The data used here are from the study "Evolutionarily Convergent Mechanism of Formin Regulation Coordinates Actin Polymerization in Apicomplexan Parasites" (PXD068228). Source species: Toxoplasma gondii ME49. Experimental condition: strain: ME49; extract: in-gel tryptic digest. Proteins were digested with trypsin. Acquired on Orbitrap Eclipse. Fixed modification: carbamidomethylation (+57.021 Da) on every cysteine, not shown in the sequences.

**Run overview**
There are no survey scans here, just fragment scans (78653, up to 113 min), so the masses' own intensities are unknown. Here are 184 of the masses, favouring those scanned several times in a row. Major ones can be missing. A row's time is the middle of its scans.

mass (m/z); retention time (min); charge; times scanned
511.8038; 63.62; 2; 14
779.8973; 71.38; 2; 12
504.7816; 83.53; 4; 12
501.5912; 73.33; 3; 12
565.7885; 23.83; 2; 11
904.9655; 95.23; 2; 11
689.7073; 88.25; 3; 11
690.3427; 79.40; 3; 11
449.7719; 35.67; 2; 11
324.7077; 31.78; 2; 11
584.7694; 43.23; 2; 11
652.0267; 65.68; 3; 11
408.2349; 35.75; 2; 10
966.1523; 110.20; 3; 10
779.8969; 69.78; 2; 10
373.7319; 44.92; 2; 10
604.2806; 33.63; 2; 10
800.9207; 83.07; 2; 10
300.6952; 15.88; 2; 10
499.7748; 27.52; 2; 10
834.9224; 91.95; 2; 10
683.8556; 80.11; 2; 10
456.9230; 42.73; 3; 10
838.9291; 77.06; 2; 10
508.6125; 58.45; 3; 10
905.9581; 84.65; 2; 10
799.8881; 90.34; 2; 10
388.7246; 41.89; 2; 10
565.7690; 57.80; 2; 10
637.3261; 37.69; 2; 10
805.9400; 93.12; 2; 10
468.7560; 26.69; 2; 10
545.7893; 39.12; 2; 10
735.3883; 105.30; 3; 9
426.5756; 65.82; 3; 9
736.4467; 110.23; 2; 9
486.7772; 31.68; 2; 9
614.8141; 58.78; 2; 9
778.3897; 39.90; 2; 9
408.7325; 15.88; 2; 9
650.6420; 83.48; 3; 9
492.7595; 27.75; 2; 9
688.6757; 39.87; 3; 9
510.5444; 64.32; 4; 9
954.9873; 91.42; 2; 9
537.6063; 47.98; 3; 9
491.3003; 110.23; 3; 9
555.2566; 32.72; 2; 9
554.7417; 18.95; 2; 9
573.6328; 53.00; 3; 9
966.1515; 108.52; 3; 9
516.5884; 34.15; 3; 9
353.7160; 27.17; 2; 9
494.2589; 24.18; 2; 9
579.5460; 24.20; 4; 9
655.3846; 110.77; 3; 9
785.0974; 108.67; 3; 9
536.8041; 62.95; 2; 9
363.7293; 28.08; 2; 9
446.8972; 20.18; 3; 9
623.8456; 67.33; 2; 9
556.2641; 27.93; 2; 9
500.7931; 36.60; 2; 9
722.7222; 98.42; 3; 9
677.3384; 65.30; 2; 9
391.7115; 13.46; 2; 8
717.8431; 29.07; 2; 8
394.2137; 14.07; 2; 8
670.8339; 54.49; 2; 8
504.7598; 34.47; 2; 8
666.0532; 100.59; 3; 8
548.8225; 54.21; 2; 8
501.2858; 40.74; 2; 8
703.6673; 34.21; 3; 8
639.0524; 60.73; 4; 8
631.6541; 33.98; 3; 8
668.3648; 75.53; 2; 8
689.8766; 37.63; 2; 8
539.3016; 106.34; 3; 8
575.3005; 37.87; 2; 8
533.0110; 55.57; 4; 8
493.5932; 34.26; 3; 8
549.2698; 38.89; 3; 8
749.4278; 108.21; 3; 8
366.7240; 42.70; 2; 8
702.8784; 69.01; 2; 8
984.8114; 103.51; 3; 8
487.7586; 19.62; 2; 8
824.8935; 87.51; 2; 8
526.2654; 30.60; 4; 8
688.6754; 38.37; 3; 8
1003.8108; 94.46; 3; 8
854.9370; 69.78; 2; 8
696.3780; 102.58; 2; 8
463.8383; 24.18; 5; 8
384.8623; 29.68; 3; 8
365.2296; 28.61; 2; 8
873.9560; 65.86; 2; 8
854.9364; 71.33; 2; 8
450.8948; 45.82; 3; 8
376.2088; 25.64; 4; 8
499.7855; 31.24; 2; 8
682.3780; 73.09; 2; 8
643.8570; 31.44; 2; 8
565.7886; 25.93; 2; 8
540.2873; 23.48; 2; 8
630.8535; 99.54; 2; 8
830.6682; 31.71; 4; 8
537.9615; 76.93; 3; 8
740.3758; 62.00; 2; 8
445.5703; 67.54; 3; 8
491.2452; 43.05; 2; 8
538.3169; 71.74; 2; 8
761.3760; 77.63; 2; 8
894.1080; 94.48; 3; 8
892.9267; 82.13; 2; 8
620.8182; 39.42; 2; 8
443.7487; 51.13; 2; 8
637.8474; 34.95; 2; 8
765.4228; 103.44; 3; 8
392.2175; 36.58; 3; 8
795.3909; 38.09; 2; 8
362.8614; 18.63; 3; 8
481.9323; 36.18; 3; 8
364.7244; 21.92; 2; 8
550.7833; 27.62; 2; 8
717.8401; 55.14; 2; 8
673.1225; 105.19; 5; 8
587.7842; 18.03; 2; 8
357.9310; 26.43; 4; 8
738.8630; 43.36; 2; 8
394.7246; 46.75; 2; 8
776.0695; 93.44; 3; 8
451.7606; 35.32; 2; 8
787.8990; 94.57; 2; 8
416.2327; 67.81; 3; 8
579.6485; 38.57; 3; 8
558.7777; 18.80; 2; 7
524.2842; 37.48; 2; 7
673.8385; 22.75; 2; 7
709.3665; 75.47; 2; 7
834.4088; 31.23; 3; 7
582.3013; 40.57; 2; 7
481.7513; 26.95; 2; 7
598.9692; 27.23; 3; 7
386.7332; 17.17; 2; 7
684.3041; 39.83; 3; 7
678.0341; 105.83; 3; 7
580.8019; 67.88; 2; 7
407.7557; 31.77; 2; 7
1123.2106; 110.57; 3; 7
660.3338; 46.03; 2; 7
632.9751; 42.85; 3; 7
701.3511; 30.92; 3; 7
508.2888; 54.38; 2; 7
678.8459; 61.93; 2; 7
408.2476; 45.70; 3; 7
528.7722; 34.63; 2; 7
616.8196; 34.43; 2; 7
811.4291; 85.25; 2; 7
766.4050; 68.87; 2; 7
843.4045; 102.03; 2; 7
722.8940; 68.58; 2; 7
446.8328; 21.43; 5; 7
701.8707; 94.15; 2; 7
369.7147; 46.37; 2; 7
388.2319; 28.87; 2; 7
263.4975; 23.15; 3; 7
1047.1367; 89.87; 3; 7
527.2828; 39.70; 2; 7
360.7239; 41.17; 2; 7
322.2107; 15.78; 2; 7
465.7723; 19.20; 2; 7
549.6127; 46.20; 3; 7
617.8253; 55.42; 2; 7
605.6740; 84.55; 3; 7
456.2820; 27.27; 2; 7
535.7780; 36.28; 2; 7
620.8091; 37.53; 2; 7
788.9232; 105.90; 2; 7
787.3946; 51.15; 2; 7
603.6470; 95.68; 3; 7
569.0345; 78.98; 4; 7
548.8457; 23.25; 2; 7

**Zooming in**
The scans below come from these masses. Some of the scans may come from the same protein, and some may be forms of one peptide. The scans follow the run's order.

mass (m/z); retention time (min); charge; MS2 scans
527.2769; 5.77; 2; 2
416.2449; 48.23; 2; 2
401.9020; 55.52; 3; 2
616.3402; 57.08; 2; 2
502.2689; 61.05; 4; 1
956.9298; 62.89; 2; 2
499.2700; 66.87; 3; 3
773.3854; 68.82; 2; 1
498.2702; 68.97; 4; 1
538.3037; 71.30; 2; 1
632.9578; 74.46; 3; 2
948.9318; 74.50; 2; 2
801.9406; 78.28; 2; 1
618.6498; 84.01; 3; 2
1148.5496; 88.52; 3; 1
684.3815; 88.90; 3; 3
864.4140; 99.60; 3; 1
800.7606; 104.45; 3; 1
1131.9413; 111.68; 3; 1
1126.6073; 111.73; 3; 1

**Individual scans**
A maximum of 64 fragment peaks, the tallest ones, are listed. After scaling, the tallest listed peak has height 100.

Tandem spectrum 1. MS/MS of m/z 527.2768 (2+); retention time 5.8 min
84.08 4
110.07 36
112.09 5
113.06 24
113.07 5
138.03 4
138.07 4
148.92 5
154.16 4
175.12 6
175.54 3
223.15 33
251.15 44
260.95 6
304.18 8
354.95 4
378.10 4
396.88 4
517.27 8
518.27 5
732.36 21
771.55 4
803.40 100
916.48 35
Matched peaks: y1 = 175.12; y5 = 517.27; y7 = 732.36; y8 = 803.40; y9 = 916.48; b2 = 251.15; b3-H2O = 304.18; a2 = 223.15; parent-H2O++ = 518.27; H immonium = 110.07; R-NH3 immonium = 112.09
Sequence: HLASQGPSTR
Estimated probability: 99%
Other contenders: none found
Protein: Eukaryotic translation initiation factor 5B (TGME49_214270, S8GDQ5)

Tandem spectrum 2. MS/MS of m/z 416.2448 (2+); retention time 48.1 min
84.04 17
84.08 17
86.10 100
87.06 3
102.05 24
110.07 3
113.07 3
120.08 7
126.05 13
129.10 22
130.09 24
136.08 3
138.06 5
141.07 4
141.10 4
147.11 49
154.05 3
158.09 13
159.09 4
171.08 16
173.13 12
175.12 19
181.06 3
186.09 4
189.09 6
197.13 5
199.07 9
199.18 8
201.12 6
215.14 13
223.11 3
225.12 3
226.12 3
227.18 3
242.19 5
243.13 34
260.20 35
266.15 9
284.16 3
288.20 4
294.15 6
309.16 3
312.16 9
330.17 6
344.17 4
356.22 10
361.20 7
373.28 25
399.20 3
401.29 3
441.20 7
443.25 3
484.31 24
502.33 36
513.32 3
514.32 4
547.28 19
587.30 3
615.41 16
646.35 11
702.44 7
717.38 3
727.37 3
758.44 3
Matched peaks: y1 = 147.11; y2 = 260.20; y3 = 373.28; y4 = 502.33; y5 = 615.41; y6 = 702.44; b3 = 330.17; y1-H2O = 129.10; y1-NH3 = 130.09; y2-H2O = 242.19; y4-H2O = 484.31; b2-H2O = 199.07; b3-H2O = 312.16; b4-H2O = 441.20; a1 = 102.05; a2 = 189.09; int SL-CO = 173.13; int LL-CO = 199.18; int SL = 201.12; int LE-CO = 215.14; int LE-H2O = 225.12; int LL = 227.18; int LE = 243.13; int LEL = 356.22; int SLEL = 443.25; E-H2O immonium = 84.04; K-NH3 immonium = 84.08; L/I immonium = 86.10
Sequence: ESLELLK
Estimated probability: 99%
Other contenders: none found
Protein: Eukaryotic translation initiation factor 5B (TGME49_214270, S8GDQ5)

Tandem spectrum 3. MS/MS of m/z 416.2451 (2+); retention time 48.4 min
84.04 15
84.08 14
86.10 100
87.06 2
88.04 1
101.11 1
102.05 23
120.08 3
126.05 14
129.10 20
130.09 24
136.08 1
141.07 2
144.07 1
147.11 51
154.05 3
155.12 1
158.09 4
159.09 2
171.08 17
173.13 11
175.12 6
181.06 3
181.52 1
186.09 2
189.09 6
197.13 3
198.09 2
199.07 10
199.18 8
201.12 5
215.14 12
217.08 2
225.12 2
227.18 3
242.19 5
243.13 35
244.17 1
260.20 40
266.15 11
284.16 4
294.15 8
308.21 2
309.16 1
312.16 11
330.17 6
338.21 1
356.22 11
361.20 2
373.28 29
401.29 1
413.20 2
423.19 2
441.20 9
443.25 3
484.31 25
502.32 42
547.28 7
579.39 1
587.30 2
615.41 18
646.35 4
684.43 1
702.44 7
The same precursor as scan 2 and at about the same time. Recurring here: that scan's b3, y1, y2, y3, y4, y5 and y6.
Matched peaks: y1 = 147.11; y2 = 260.20; y3 = 373.28; y4 = 502.32; y5 = 615.41; y5++ = 308.21; y6 = 702.44; b2 = 217.08; b3 = 330.17; y1-H2O = 129.10; y1-NH3 = 130.09; y2-H2O = 242.19; y4-H2O = 484.31; y6-H2O = 684.43; b2-H2O = 199.07; b3-H2O = 312.16; b4-H2O = 441.20; a1 = 102.05; a2 = 189.09; int SL-CO = 173.13; int LL-CO = 199.18; int SL = 201.12; int LE-CO = 215.14; int LE-H2O = 225.12; int LL = 227.18; int LE = 243.13; int LEL-H2O = 338.21; int LEL = 356.22; int SLEL = 443.25; E-H2O immonium = 84.04; K-NH3 immonium = 84.08; L/I immonium = 86.10; K immonium = 101.11
Sequence: ESLELLK
Estimated probability: 99%
Other contenders: none found
Protein: Eukaryotic translation initiation factor 5B (TGME49_214270, S8GDQ5)

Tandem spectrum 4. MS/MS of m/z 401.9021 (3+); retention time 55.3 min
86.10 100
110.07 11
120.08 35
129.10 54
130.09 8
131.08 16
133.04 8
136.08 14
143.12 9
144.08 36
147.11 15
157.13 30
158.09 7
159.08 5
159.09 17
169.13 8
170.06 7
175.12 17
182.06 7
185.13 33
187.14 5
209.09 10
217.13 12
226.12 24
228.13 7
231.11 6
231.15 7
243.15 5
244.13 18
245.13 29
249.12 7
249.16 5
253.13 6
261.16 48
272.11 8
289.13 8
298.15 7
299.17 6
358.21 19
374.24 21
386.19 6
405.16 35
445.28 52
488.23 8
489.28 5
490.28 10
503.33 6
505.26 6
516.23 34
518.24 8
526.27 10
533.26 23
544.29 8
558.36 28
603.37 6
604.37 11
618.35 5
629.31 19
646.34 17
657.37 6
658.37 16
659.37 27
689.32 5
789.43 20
Matched peaks: y1 = 147.11; y2 = 261.16; y2++ = 131.08; y3 = 374.24; y4 = 445.28; y5 = 558.36; b2 = 289.13; b3 = 386.19; b4 = 533.26; b5 = 646.34; y1-H2O = 129.10; y1-NH3 = 130.09; y2-H2O = 243.15; y2-NH3 = 244.13; b2-NH3 = 272.11; b4-NH3 = 516.23; b5-NH3 = 629.31; a4 = 505.26; a5 = 618.35; int IA-CO = 157.13; int IA = 185.13; int PF-CO = 217.13; int LN = 228.13; int PF = 245.13; int ALN = 299.17; int PFI = 358.21; int CPF = 405.16; int CPFI = 518.24; L/I immonium = 86.10; F immonium = 120.08; C(cam) immonium = 133.04
Sequence: KCPFIIALNK
Estimated probability: 99%
Other contenders: none found
Protein: Eukaryotic translation initiation factor 5B (TGME49_214270, S8GDQ5)

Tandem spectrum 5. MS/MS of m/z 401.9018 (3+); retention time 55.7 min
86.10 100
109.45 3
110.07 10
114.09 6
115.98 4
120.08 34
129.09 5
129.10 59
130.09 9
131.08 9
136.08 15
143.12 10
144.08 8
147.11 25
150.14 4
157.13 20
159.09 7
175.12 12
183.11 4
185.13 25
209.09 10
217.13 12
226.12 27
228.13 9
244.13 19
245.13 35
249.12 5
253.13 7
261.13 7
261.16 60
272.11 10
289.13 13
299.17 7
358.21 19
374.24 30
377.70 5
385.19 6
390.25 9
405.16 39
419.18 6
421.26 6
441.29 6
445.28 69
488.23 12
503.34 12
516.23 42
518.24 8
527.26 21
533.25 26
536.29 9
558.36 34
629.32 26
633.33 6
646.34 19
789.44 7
The same precursor as scan 4 and at about the same time. The peaks in common include that scan's b4, b5, y1, y2, y2++, y3, y4 and y5.
Matched peaks: y1 = 147.11; y2 = 261.16; y2++ = 131.08; y3 = 374.24; y4 = 445.28; y5 = 558.36; b2 = 289.13; b4 = 533.25; b5 = 646.34; y1-H2O = 129.10; y1-NH3 = 130.09; y2-NH3 = 244.13; b2-NH3 = 272.11; b4-NH3 = 516.23; b5-NH3 = 629.32; int IA-CO = 157.13; int IA = 185.13; int PF-CO = 217.13; int LN = 228.13; int PF = 245.13; int ALN = 299.17; int PFI = 358.21; int CPF = 405.16; int CPFI = 518.24; L/I immonium = 86.10; F immonium = 120.08
Sequence: KCPFIIALNK
Estimated probability: 99%
Other contenders: none found
Protein: Eukaryotic translation initiation factor 5B (TGME49_214270, S8GDQ5)

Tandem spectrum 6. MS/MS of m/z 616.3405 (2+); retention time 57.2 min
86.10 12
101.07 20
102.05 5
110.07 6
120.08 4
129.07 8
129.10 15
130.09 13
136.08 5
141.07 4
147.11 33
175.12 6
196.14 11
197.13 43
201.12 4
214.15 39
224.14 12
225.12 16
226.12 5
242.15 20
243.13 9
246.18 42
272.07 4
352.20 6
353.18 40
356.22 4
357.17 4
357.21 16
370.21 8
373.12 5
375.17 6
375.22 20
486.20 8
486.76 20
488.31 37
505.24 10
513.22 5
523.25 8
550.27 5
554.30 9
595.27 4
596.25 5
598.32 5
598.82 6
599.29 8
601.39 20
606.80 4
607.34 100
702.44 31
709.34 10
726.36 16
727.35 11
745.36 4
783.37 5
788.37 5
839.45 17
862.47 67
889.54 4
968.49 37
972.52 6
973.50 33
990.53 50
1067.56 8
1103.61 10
Matched peaks: y1 = 147.11; y2 = 246.18; y3 = 375.22; y4 = 488.31; y5 = 601.39; y6 = 702.44; y7 = 862.47; y8 = 990.53; y9 = 1103.61; b2 = 242.15; b3 = 370.21; y1-H2O = 129.10; y1-NH3 = 130.09; y3-H2O = 357.21; y8-H2O = 972.52; y8-NH3 = 973.50; y8-H2O++ = 486.76; b2-H2O = 224.14; b2-NH3 = 225.12; b3-H2O = 352.20; b3-NH3 = 353.18; b4-NH3 = 513.22; b6-H2O = 726.36; b7-H2O = 839.45; b8-H2O = 968.49; b9-H2O = 1067.56; a1 = 101.07; a2 = 214.15; parent-H2O++ = 607.34; int LE = 243.13; int ILE = 356.22; int CTI = 375.17; L/I immonium = 86.10; E immonium = 102.05
Sequence: QLQCTILEVK
Estimated probability: 99%
Other contenders: none found
Protein: Eukaryotic translation initiation factor 5B (TGME49_214270, S8GDQ5)

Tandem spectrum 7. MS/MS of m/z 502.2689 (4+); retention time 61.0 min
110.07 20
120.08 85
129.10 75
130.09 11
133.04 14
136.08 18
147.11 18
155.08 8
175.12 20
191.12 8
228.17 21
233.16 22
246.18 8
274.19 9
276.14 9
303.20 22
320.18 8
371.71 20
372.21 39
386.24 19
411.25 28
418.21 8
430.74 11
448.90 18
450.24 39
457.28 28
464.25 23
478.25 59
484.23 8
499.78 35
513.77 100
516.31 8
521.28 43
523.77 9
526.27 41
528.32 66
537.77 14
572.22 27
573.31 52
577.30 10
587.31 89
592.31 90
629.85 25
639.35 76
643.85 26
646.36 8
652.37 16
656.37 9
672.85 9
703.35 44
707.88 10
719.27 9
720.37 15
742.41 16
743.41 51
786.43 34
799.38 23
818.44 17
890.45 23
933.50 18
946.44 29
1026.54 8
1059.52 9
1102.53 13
Matched peaks: y1 = 147.11; y2 = 246.18; y3 = 303.20; y4 = 450.24; y5 = 521.28; y6 = 592.31; y7 = 720.37; b2 = 228.17; b5 = 577.30; b7 = 818.44; b8++ = 478.25; b9 = 1026.54; b9++ = 513.77; b10++ = 587.31; b11++ = 643.85; b12++ = 707.88; y1-H2O = 129.10; y1-NH3 = 130.09; y4-CH4SO = 386.24; y5-CH4SO = 457.28; y6-CH4SO = 528.32; y7-NH3 = 703.35; H immonium = 110.07; F immonium = 120.08; Y immonium = 136.08
Sequence: VKGEYIQHAFIQAAM(ox)GVK
Estimated probability: 99%
Other contenders: none found
Protein: Eukaryotic translation initiation factor 5B (TGME49_214270, S8GDQ5)

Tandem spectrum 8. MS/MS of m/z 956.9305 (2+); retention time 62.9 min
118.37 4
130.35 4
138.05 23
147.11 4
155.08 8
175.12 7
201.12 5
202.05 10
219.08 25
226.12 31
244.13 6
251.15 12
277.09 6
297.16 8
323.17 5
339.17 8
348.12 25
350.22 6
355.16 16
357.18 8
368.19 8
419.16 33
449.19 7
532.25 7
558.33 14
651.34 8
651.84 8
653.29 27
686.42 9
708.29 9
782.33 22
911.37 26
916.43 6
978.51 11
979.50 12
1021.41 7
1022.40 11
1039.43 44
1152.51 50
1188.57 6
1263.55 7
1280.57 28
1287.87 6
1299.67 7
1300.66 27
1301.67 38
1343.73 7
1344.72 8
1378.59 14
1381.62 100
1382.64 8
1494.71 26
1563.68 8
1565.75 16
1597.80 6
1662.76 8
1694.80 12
Matched peaks: y1 = 175.12; y3 = 449.19; y5 = 653.29; y6 = 782.33; y7 = 911.37; y8 = 1039.43; y9 = 1152.51; y10 = 1280.57; y11 = 1381.62; y12 = 1494.71; y13 = 1565.75; y14 = 1694.80; b2 = 219.08; b3 = 348.12; b4 = 419.16; b5 = 532.25; y8-NH3 = 1022.40; y10-NH3 = 1263.55; b2-CH4SO = 155.08; b4-CH4SO = 355.16; int M(ox)E = 277.09
Sequence: AM(ox)EAITQLQEEGFNCR
Estimated probability: 99%
Other contenders: none found
Protein: Eukaryotic translation initiation factor 5B (TGME49_214270, S8GDQ5)

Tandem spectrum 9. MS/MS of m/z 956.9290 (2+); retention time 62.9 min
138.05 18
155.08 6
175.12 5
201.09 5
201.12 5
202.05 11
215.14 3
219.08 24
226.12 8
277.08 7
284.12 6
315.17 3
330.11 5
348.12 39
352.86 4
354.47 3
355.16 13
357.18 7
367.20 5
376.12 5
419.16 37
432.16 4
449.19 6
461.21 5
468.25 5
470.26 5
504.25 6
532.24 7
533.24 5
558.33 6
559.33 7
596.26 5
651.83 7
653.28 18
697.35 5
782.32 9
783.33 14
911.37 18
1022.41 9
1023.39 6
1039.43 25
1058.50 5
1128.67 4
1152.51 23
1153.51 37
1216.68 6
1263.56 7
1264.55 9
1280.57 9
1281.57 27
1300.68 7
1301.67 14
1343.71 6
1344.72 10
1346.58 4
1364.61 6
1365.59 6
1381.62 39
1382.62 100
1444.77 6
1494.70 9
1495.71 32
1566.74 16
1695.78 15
Same precursor as scan 8 and at about the same time. Recurring here: that scan's y5, y6, y7, y8, y9, y10, y11 and y12.
Matched peaks: y1 = 175.12; y3 = 449.19; y4 = 596.26; y5 = 653.28; y6 = 782.32; y7 = 911.37; y8 = 1039.43; y9 = 1152.51; y10 = 1280.57; y11 = 1381.62; y12 = 1494.70; b2 = 219.08; b3 = 348.12; b4 = 419.16; b5 = 532.24; y3-NH3 = 432.16; y8-NH3 = 1022.41; b2-CH4SO = 155.08; b3-CH4SO = 284.12; b3-H2O = 330.11; b4-CH4SO = 355.16; b5-CH4SO = 468.25; a5 = 504.25; int M(ox)EAI = 461.21
Sequence: AM(ox)EAITQLQEEGFNCR
Estimated probability: 99%
Other contenders: none found
Protein: Eukaryotic translation initiation factor 5B (TGME49_214270, S8GDQ5)

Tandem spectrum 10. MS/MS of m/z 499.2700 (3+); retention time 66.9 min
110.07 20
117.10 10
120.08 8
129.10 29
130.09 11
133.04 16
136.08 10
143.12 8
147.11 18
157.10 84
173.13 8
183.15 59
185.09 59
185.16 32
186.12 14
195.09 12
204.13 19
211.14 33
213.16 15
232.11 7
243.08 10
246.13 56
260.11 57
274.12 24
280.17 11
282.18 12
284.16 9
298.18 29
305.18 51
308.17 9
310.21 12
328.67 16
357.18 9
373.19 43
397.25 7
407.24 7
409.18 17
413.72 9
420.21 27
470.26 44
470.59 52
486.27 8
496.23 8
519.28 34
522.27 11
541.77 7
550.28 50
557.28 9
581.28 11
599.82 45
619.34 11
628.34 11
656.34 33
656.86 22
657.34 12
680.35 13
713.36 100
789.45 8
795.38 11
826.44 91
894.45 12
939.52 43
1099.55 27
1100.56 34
Matched peaks: y1 = 147.11; y2 = 204.13; y3 = 305.18; y4 = 420.21; y5 = 519.28; y6 = 656.34; y6++ = 328.67; y7 = 713.36; y7++ = 357.18; y8 = 826.44; y8++ = 413.72; y9 = 939.52; y10 = 1099.55; y10++ = 550.28; y11++ = 599.82; y13+++ = 470.26; b2 = 185.09; b3 = 298.18; b4 = 397.25; b5 = 557.28; y1-H2O = 129.10; y1-NH3 = 130.09; y2-H2O = 186.12; y10-NH3++ = 541.77; b3-H2O = 280.17; a2 = 157.10; int PI-CO = 183.15; int IV-CO = 185.16; int GH = 195.09; int PI = 211.14; int IV = 213.16; int VC-CO = 232.11; int CI-CO = 246.13; int VC = 260.11; int CI = 274.12; int LGH = 308.17; int PIV = 310.21; int IVC = 373.19; int LGHV = 407.24; int GHVD = 409.18; int IVCI = 486.27; H immonium = 110.07; C(cam) immonium = 133.04; y13+++ 13C = 470.59; y10 13C = 1100.56
Sequence: SPIVCILGHVDTGK
Estimated probability: 99%
Other contenders: none found
Protein: Eukaryotic translation initiation factor 5B (TGME49_214270, S8GDQ5)

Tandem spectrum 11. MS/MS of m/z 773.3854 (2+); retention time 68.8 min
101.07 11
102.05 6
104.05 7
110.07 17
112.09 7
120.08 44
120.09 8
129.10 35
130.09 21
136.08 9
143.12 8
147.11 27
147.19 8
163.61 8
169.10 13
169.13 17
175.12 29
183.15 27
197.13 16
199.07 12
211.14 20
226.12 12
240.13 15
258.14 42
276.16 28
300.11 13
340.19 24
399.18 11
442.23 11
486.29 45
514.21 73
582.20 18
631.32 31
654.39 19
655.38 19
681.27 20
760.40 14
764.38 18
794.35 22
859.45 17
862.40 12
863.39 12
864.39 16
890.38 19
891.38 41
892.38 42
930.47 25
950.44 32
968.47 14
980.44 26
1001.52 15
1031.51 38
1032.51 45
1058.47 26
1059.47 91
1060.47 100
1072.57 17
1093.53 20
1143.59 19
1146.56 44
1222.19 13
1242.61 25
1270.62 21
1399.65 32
Matched peaks: y1 = 147.11; y2 = 276.16; y8 = 760.40; y9 = 859.45; y10 = 930.47; y11 = 1001.52; y12 = 1072.57; y13 = 1143.59; b15 = 1270.62; b16 = 1399.65; y1-H2O = 129.10; y1-NH3 = 130.09; y2-H2O = 258.14; b11-H2O = 968.47; a15 = 1242.61; parent-H2O++ = 764.38; E immonium = 102.05; M immonium = 104.05
Sequence: AAMEAAAAVEAAAAAEK
Estimated probability: 99%
Other contenders: none found
Protein: Eukaryotic translation initiation factor 5B (TGME49_214270, S8GDQ5)

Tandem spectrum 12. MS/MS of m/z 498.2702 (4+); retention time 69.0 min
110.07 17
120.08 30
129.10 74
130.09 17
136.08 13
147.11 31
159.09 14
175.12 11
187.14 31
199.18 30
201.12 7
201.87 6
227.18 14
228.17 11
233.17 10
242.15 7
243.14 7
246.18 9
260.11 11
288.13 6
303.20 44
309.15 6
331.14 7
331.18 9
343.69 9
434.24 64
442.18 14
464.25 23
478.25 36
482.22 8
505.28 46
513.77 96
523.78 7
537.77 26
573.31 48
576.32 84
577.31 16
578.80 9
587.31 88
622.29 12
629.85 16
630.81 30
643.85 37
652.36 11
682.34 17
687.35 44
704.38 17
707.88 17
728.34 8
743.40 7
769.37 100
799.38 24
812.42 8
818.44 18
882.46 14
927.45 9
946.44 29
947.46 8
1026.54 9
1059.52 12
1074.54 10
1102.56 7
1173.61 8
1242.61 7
Compared with scan 7, the neutral mass is about 15.99 Da lighter. Shared peaks include that scan's b9, b9++, b10++, b11++, b12++, y1, y2 and y3. Shifted by that mass: scan 7's y4 to 434.24, y5 to 505.28, y6 to 576.32, y7 to 704.38.
Matched peaks: y1 = 147.11; y2 = 246.18; y3 = 303.20; y4 = 434.24; y5 = 505.28; y6 = 576.32; y7 = 704.38; b2 = 228.17; b7 = 818.44; b8++ = 478.25; b9 = 1026.54; b9++ = 513.77; b10 = 1173.61; b10++ = 587.31; b11++ = 643.85; b12++ = 707.88; b13++ = 743.40; y1-H2O = 129.10; y1-NH3 = 130.09; y7-NH3 = 687.35; int IQ = 242.15; int AMG = 260.11; int AAMG = 331.14; H immonium = 110.07; F immonium = 120.08; Y immonium = 136.08
Sequence: VKGEYIQHAFIQAAMGVK
Estimated probability: 99%
Other contenders: none found
Protein: Eukaryotic translation initiation factor 5B (TGME49_214270, S8GDQ5)

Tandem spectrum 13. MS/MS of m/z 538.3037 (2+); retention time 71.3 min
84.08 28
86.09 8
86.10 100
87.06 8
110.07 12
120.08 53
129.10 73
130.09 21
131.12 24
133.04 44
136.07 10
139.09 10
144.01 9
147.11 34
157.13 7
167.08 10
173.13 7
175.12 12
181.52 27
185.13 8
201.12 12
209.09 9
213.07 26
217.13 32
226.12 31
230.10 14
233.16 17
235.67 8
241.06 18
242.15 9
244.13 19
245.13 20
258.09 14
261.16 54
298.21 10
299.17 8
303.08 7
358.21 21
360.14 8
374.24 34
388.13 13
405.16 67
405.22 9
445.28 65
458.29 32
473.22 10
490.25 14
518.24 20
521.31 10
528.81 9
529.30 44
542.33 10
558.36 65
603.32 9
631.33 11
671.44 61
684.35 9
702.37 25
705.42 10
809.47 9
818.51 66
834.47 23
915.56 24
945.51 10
Compared with scan 5, this peptide measures about 128.09 Da lighter. Shared peaks include scan 5's y1, y2, y3, y4 and y5. Moved by the same mass: scan 5's b4 to 405.16 (b3 here), b5 to 518.24 (b4 here).
Matched peaks: y1 = 147.11; y2 = 261.16; y3 = 374.24; y4 = 445.28; y5 = 558.36; y6 = 671.44; y7 = 818.51; y8 = 915.56; y8++ = 458.29; b2 = 258.09; b3 = 405.16; b4 = 518.24; b5 = 631.33; b6 = 702.37; y1-H2O = 129.10; y1-NH3 = 130.09; y2-NH3 = 244.13; b6-H2O = 684.35; a1 = 133.04; a2 = 230.10; a4 = 490.25; parent-H2O++ = 529.30; int IA-CO = 157.13; int IA = 185.13; int PF-CO = 217.13; int PF = 245.13; int IIA = 298.21; int ALN = 299.17; int PFI = 358.21; int PFIIA = 542.33; K-NH3 immonium = 84.08; L/I immonium = 86.10; N immonium = 87.06; F immonium = 120.08
Sequence: CPFIIALNK
Estimated probability: 99%
Other contenders: none found
Protein: Eukaryotic translation initiation factor 5B (TGME49_214270, S8GDQ5)

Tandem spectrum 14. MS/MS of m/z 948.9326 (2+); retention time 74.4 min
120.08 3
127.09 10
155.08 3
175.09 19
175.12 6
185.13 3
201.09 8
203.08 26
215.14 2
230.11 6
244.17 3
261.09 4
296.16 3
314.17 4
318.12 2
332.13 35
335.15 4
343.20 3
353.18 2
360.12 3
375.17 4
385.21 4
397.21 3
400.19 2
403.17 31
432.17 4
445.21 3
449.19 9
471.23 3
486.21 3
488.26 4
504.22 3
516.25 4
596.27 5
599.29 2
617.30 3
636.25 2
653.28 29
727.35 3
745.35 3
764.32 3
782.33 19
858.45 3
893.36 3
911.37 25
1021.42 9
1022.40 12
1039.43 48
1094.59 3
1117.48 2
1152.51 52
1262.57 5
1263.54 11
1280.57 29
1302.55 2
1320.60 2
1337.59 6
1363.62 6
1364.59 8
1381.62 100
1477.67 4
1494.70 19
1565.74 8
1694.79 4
Compared with scan 9, this peptide measures about 15.99 Da lighter. The peaks in common include that scan's y5, y6, y7, y8, y9, y10, y11 and y12. Moved by the same mass: scan 9's b2 to 203.08, b3 to 332.13, b4 to 403.17, b5 to 516.25.
Matched peaks: y1 = 175.12; y2 = 335.15; y3 = 449.19; y4 = 596.27; y5 = 653.28; y6 = 782.33; y7 = 911.37; y8 = 1039.43; y9 = 1152.51; y10 = 1280.57; y11 = 1381.62; y12 = 1494.70; y13 = 1565.74; y14 = 1694.79; b2 = 203.08; b3 = 332.13; b4 = 403.17; b5 = 516.25; b6 = 617.30; b7 = 745.35; y2-NH3 = 318.12; y3-NH3 = 432.17; y5-NH3 = 636.25; y6-H2O = 764.32; y7-H2O = 893.36; y8-H2O = 1021.42; y8-NH3 = 1022.40; y10-H2O = 1262.57; y10-NH3 = 1263.54; y11-H2O = 1363.62; y11-NH3 = 1364.59; y12-NH3 = 1477.67; b6-H2O = 599.29; b7-H2O = 727.35; a2 = 175.09; a4 = 375.17; a5 = 488.26; int AI = 185.13; int EA = 201.09; int IT = 215.14; int TQ = 230.11; int ME = 261.09; int EAI-H2O = 296.16; int EAI = 314.17; int ITQ = 343.20; int MEAI = 445.21; F immonium = 120.08
Sequence: AMEAITQLQEEGFNCR
Estimated probability: 99%
Other contenders: none found
Protein: Eukaryotic translation initiation factor 5B (TGME49_214270, S8GDQ5)

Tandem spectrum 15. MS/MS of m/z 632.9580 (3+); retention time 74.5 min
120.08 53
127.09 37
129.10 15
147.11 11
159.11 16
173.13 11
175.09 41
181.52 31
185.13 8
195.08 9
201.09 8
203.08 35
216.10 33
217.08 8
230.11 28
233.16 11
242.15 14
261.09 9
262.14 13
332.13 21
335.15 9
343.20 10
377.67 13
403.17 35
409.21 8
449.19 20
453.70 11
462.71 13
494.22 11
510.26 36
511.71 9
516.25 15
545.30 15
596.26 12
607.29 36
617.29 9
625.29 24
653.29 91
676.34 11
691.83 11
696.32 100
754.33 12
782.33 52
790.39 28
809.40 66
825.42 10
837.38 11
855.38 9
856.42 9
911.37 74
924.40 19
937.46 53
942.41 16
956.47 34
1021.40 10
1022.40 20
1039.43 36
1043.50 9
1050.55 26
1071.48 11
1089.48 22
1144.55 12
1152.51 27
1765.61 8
The same neutral mass as scan 14, at another charge and at about the same time. Shared peaks include scan 14's y2, y3, y4, y5, y6, y7, y8 and y9.
Matched peaks: y2 = 335.15; y3 = 449.19; y4 = 596.26; y5 = 653.29; y6 = 782.33; y7 = 911.37; y8 = 1039.43; y9 = 1152.51; b2 = 203.08; b3 = 332.13; b4 = 403.17; b5 = 516.25; b6 = 617.29; y8-NH3 = 1022.40; y8-NH3++ = 511.71; a2 = 175.09; int ITQ = 343.20; F immonium = 120.08
Sequence: AMEAITQLQEEGFNCR
Estimated probability: 99%
Other contenders: none found
Protein: Eukaryotic translation initiation factor 5B (TGME49_214270, S8GDQ5)
Likely interfering peptide: KSM(ox)MIM(ox)TSFIADTFDK (3+), giving y1 = 147.11; y2 = 262.14; y3 = 409.21; y4 = 510.26; b5 = 607.29; y5 = 625.29; y6 = 696.32; b6 = 754.33; y7 = 809.40; b7 = 855.38; b8 = 942.41; y8 = 956.47; y9 = 1043.50; b9 = 1089.48; y10 = 1144.55

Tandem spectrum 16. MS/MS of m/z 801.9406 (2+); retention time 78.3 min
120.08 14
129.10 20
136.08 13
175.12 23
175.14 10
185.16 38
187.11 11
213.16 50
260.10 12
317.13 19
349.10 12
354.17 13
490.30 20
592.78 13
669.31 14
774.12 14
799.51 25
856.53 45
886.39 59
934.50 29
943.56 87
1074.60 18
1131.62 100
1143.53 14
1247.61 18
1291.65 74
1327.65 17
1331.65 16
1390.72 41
Matched peaks: y1 = 175.12; y4 = 490.30; y7 = 799.51; y8 = 856.53; y9 = 943.56; y10 = 1074.60; y11 = 1131.62; y12 = 1291.65; y13 = 1390.72; b2 = 213.16; a2 = 185.16; int VC = 260.10; int VCG = 317.13; int CGM = 349.10
Sequence: IVVCGMSGPIVTTIR
Estimated probability: 99%
Other contenders: none found
Protein: Eukaryotic translation initiation factor 5B (TGME49_214270, S8GDQ5)

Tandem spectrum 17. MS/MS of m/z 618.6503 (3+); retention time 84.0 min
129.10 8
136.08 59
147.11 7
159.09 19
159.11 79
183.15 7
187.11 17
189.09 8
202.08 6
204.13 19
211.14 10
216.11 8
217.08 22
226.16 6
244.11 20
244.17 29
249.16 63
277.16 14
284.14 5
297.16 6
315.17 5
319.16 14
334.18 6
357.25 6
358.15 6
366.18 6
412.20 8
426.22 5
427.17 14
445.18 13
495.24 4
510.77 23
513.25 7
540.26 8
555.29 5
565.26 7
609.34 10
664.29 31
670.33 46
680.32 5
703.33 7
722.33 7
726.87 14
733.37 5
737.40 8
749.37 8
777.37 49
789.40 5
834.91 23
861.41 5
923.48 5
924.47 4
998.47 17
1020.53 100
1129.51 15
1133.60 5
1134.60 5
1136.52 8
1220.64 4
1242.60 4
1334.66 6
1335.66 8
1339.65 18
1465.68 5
Matched peaks: y1 = 147.11; y2 = 244.17; y3 = 357.25; y5 = 609.34; y6 = 737.40; y7 = 923.48; y8 = 1020.53; y8++ = 510.77; y9 = 1133.60; y10 = 1220.64; y13++ = 789.40; b2 = 277.16; b3 = 334.18; y1-H2O = 129.10; y2-H2O = 226.16; b6-H2O = 703.33; a2 = 249.16; int NSI-H2O = 297.16; int NSI = 315.17; int GWN = 358.15; int HDI = 366.18; int PWQ = 412.20; int GWNS = 445.18; int PWQHD = 664.29; int PWQHDI = 777.37; Y immonium = 136.08; W immonium = 159.09; y9 13C = 1134.60
Sequence: LYGWNSIPWQHDIPK
Estimated probability: 99%
Other contenders: none found
Protein: Eukaryotic translation initiation factor 5B (TGME49_214270, S8GDQ5)

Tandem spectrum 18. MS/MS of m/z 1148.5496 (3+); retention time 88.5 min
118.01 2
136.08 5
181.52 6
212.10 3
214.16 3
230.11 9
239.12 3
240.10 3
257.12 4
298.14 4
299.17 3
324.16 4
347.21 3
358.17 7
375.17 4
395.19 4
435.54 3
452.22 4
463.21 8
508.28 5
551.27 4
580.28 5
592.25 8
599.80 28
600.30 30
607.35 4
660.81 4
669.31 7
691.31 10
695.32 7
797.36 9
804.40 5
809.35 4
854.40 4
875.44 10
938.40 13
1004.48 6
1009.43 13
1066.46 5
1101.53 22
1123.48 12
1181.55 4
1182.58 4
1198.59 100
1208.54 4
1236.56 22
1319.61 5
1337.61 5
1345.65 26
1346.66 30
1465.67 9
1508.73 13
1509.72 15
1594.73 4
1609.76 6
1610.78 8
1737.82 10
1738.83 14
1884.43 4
Matched peaks: y3 = 463.21; y4 = 592.25; y5 = 691.31; y6 = 804.40; y7 = 875.44; y8 = 1004.48; y9 = 1101.53; y9++ = 551.27; y10 = 1198.59; y10++ = 599.80; y11 = 1345.65; y12 = 1508.73; y13 = 1609.76; y15 = 1737.82; b2 = 239.12; b4 = 452.22; b5 = 580.28; b6 = 695.32; b7 = 809.35; b8 = 938.40; b9 = 1009.43; b10 = 1066.46; b11 = 1123.48; b12 = 1236.56; b13 = 1337.61; b13++ = 669.31; b14 = 1465.67; b15++ = 797.36; y10-NH3 = 1181.55; y29-NH3++ = 1594.73; b13-H2O = 1319.61; int TQ-H2O = 212.10; int TQ = 230.11; int QQ = 257.12; int PEA = 298.14; int QIG = 299.17; int PPE = 324.16; int TQQ = 358.17; int PPEA = 395.19; int PPEALV = 607.35; Y immonium = 136.08; y10++ 13C = 600.30; y11 13C = 1346.66; y12 13C = 1509.72; y15 13C = 1738.83
Sequence: HTNVQDNEAGGITQQIGATYFPPEALVEQCR
Estimated probability: 99%
Other contenders: none found
Protein: Eukaryotic translation initiation factor 5B (TGME49_214270, S8GDQ5)

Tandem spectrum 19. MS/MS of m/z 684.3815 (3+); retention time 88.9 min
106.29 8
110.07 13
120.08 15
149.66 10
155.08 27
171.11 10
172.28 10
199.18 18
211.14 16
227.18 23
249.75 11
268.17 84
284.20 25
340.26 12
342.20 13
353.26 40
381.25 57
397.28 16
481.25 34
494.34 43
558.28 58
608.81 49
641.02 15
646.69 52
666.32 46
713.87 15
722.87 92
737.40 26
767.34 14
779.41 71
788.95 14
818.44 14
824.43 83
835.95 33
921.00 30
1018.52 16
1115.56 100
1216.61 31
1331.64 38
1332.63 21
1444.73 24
Matched peaks: y6 = 737.40; y7 = 824.43; y8++ = 481.25; y9 = 1018.52; y10 = 1115.56; y10++ = 558.28; y11 = 1216.61; y11++ = 608.81; y12 = 1331.64; y12++ = 666.32; y13 = 1444.73; y13++ = 722.87; y14++ = 779.41; y15++ = 835.95; y17++ = 921.00; y18+++ = 646.69; b2 = 211.14; b3 = 268.17; b4 = 381.25; b5 = 494.34; a4 = 353.26; int PG = 155.08; int GL = 171.11; int LL-CO = 199.18; int LL = 227.18; int GLL = 284.20; int IID = 342.20; int GLLI = 397.28; H immonium = 110.07; F immonium = 120.08
Sequence: LPGLLIIDTPGHSSFTNLR
Estimated probability: 99%
Other contenders: none found
Protein: Eukaryotic translation initiation factor 5B (TGME49_214270, S8GDQ5)

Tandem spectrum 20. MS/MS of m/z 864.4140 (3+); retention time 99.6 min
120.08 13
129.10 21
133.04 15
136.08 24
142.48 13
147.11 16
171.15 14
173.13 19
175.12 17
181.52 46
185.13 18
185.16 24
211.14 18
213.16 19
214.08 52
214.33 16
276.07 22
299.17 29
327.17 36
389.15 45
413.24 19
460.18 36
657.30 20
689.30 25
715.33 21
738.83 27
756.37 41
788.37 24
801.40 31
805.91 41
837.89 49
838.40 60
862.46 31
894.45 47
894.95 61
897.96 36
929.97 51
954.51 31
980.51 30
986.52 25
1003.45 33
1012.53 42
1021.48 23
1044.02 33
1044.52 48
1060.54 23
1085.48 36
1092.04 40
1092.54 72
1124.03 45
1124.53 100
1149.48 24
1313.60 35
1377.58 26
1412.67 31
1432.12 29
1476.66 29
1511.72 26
Matched peaks: y1 = 175.12; y9 = 1149.48; y11 = 1377.58; y11++ = 689.30; y12 = 1476.66; y12++ = 738.83; y13++ = 788.37; y14++ = 837.89; y15++ = 894.45; y16++ = 929.97; y18++ = 1044.02; y19++ = 1124.03; y11-CH4SO++ = 657.30; y12-CH4SO = 1412.67; y13-CH4SO = 1511.72; y13-CH4SO++ = 756.37; y14-CH4SO++ = 805.91; y16-CH4SO++ = 897.96; b3-H2O = 214.08; b4-H2O = 327.17; b19-H2O++ = 1021.48; b20-H2O++ = 1085.48; int LCD = 389.15; int DLAI = 413.24; int CDLA = 460.18; C(cam) immonium = 133.04; y14++ 13C = 838.40; y15++ 13C = 894.95; y18++ 13C = 1044.52; y19++ 13C = 1124.53
Sequence: GSSLCDLAIVVVDIM(ox)HGM(ox)EQQTR
Estimated probability: 90%
Other contenders: none found
Protein: Eukaryotic translation initiation factor 5B (TGME49_214270, S8GDQ5)

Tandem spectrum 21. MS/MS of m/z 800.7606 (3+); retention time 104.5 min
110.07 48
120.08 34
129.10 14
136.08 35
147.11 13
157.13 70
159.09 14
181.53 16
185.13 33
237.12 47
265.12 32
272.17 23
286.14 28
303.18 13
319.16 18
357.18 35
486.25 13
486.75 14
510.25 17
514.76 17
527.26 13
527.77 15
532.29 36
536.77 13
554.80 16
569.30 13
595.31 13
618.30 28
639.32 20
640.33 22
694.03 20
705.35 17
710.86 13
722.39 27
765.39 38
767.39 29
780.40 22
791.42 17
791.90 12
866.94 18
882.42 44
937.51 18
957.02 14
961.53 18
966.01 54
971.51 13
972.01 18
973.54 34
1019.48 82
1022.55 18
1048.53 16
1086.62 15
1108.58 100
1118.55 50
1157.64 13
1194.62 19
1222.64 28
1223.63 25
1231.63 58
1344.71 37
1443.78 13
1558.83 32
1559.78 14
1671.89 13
Matched peaks: y1 = 147.11; y3 = 319.16; y8 = 882.42; y9 = 1019.48; y9++ = 510.25; y10 = 1118.55; y11 = 1231.63; y12 = 1344.71; y13 = 1443.78; y13++ = 722.39; y14 = 1558.83; y15 = 1671.89; y17++ = 937.51; y18++ = 966.01; y19++ = 1022.55; y21++ = 1108.58; b2 = 185.13; b4 = 357.18; y1-H2O = 129.10; y18-H2O++ = 957.02; a2 = 157.13; int IDG = 286.14; H immonium = 110.07; Y immonium = 136.08
Sequence: AIDGLGTTIDVILVHGTLYEGDK
Estimated probability: 99%
Other contenders: none found
Protein: Eukaryotic translation initiation factor 5B (TGME49_214270, S8GDQ5)

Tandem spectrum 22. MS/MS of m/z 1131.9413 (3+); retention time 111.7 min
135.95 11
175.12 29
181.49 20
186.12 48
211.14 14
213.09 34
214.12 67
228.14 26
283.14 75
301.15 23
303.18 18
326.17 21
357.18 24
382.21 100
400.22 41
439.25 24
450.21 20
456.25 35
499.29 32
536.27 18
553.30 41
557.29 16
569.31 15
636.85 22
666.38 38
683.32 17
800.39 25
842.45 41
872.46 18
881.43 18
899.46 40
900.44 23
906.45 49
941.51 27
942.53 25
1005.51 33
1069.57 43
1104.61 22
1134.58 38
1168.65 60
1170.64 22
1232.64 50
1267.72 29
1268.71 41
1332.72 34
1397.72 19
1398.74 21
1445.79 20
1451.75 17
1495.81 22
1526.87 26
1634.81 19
Matched peaks: y1 = 175.12; y2 = 303.18; y3 = 450.21; y7 = 906.45; y8 = 1005.51; y10 = 1232.64; b2 = 214.12; b3 = 301.15; b4 = 400.22; b5 = 499.29; b15 = 1397.72; y7-CH4SO = 842.45; y9-CH4SO = 1069.57; y10-CH4SO = 1168.65; y11-CH4SO = 1267.72; y16-H2O++ = 941.51; b3-H2O = 283.14; b4-H2O = 382.21; a2 = 186.12; int PDL = 326.17; int PTSA = 357.18; int PDLL = 439.25; int DLLN = 456.25; int PDLLN = 553.30; int PTSAVT = 557.29; int PDLLNL = 666.38; y11-CH4SO 13C = 1268.71
Sequence: NVSVVPTSAVTGEGVPDLLNLVVQVNQTLM(ox)QR
Estimated probability: 90%
Other contenders: none found
Protein: Eukaryotic translation initiation factor 5B (TGME49_214270, S8GDQ5)

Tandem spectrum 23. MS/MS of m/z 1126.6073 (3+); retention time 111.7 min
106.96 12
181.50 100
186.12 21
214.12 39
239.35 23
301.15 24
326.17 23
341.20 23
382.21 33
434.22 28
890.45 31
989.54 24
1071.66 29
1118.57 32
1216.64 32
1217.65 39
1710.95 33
Compared with scan 22, this peptide measures about 16.00 Da lighter. Shared peaks include that scan's b2 and b3. Moved by the same mass: scan 22's y3 to 434.22, y7 to 890.45, y10 to 1216.64.
Matched peaks: y3 = 434.22; y7 = 890.45; y10 = 1216.64; b2 = 214.12; b3 = 301.15; b4-H2O = 382.21; a2 = 186.12; int PDL = 326.17; y10 13C = 1217.65
Sequence: NVSVVPTSAVTGEGVPDLLNLVVQVNQTLMQR
Estimated probability: 60%
Other contenders: something else [40%]
Protein: Eukaryotic translation initiation factor 5B (TGME49_214270, S8GDQ5), if the peptide is right

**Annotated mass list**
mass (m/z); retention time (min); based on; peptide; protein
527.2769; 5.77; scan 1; HLASQGPSTR; Eukaryotic translation initiation factor 5B (S8GDQ5)
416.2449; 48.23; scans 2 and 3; ESLELLK; Eukaryotic translation initiation factor 5B (S8GDQ5)
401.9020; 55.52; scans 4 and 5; KCPFIIALNK; Eukaryotic translation initiation factor 5B (S8GDQ5)
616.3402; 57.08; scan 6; QLQCTILEVK; Eukaryotic translation initiation factor 5B (S8GDQ5)
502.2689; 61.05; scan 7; VKGEYIQHAFIQAAM(ox)GVK; Eukaryotic translation initiation factor 5B (S8GDQ5)
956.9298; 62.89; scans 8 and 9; AM(ox)EAITQLQEEGFNCR; Eukaryotic translation initiation factor 5B (S8GDQ5)
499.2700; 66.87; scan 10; SPIVCILGHVDTGK; Eukaryotic translation initiation factor 5B (S8GDQ5)
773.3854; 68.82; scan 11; AAMEAAAAVEAAAAAEK; Eukaryotic translation initiation factor 5B (S8GDQ5)
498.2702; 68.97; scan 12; VKGEYIQHAFIQAAMGVK; Eukaryotic translation initiation factor 5B (S8GDQ5)
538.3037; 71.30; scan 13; CPFIIALNK; Eukaryotic translation initiation factor 5B (S8GDQ5)
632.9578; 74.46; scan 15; AMEAITQLQEEGFNCR; Eukaryotic translation initiation factor 5B (S8GDQ5)
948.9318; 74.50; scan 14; AMEAITQLQEEGFNCR; Eukaryotic translation initiation factor 5B (S8GDQ5)
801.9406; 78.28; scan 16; IVVCGMSGPIVTTIR; Eukaryotic translation initiation factor 5B (S8GDQ5)
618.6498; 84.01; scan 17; LYGWNSIPWQHDIPK; Eukaryotic translation initiation factor 5B (S8GDQ5)
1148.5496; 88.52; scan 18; HTNVQDNEAGGITQQIGATYFPPEALVEQCR; Eukaryotic translation initiation factor 5B (S8GDQ5)
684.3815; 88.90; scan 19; LPGLLIIDTPGHSSFTNLR; Eukaryotic translation initiation factor 5B (S8GDQ5)
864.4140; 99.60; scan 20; GSSLCDLAIVVVDIM(ox)HGM(ox)EQQTR; Eukaryotic translation initiation factor 5B (S8GDQ5)
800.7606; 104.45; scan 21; AIDGLGTTIDVILVHGTLYEGDK; Eukaryotic translation initiation factor 5B (S8GDQ5)
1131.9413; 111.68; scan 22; NVSVVPTSAVTGEGVPDLLNLVVQVNQTLM(ox)QR; Eukaryotic translation initiation factor 5B (S8GDQ5)
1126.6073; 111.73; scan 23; NVSVVPTSAVTGEGVPDLLNLVVQVNQTLMQR (uncertain); Eukaryotic translation initiation factor 5B (S8GDQ5), if the peptide is right

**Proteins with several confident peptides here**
- Scans 1, 2, 3, 4, 5, 6, 7, 8, 9, 10, 11, 12, 13, 14, 15, 16, 17, 18, 19, 20, 21 and 22: 16 peptides of Eukaryotic translation initiation factor 5B (TGME49_214270, S8GDQ5). These scans cover residues 515-531, 549-562, 571-601, 610-628, 631-660, 663-672, 676-700, 707-722, 733-764, 781-828 and 841-858 of its 1144 residues. Scan 23 may belong here too.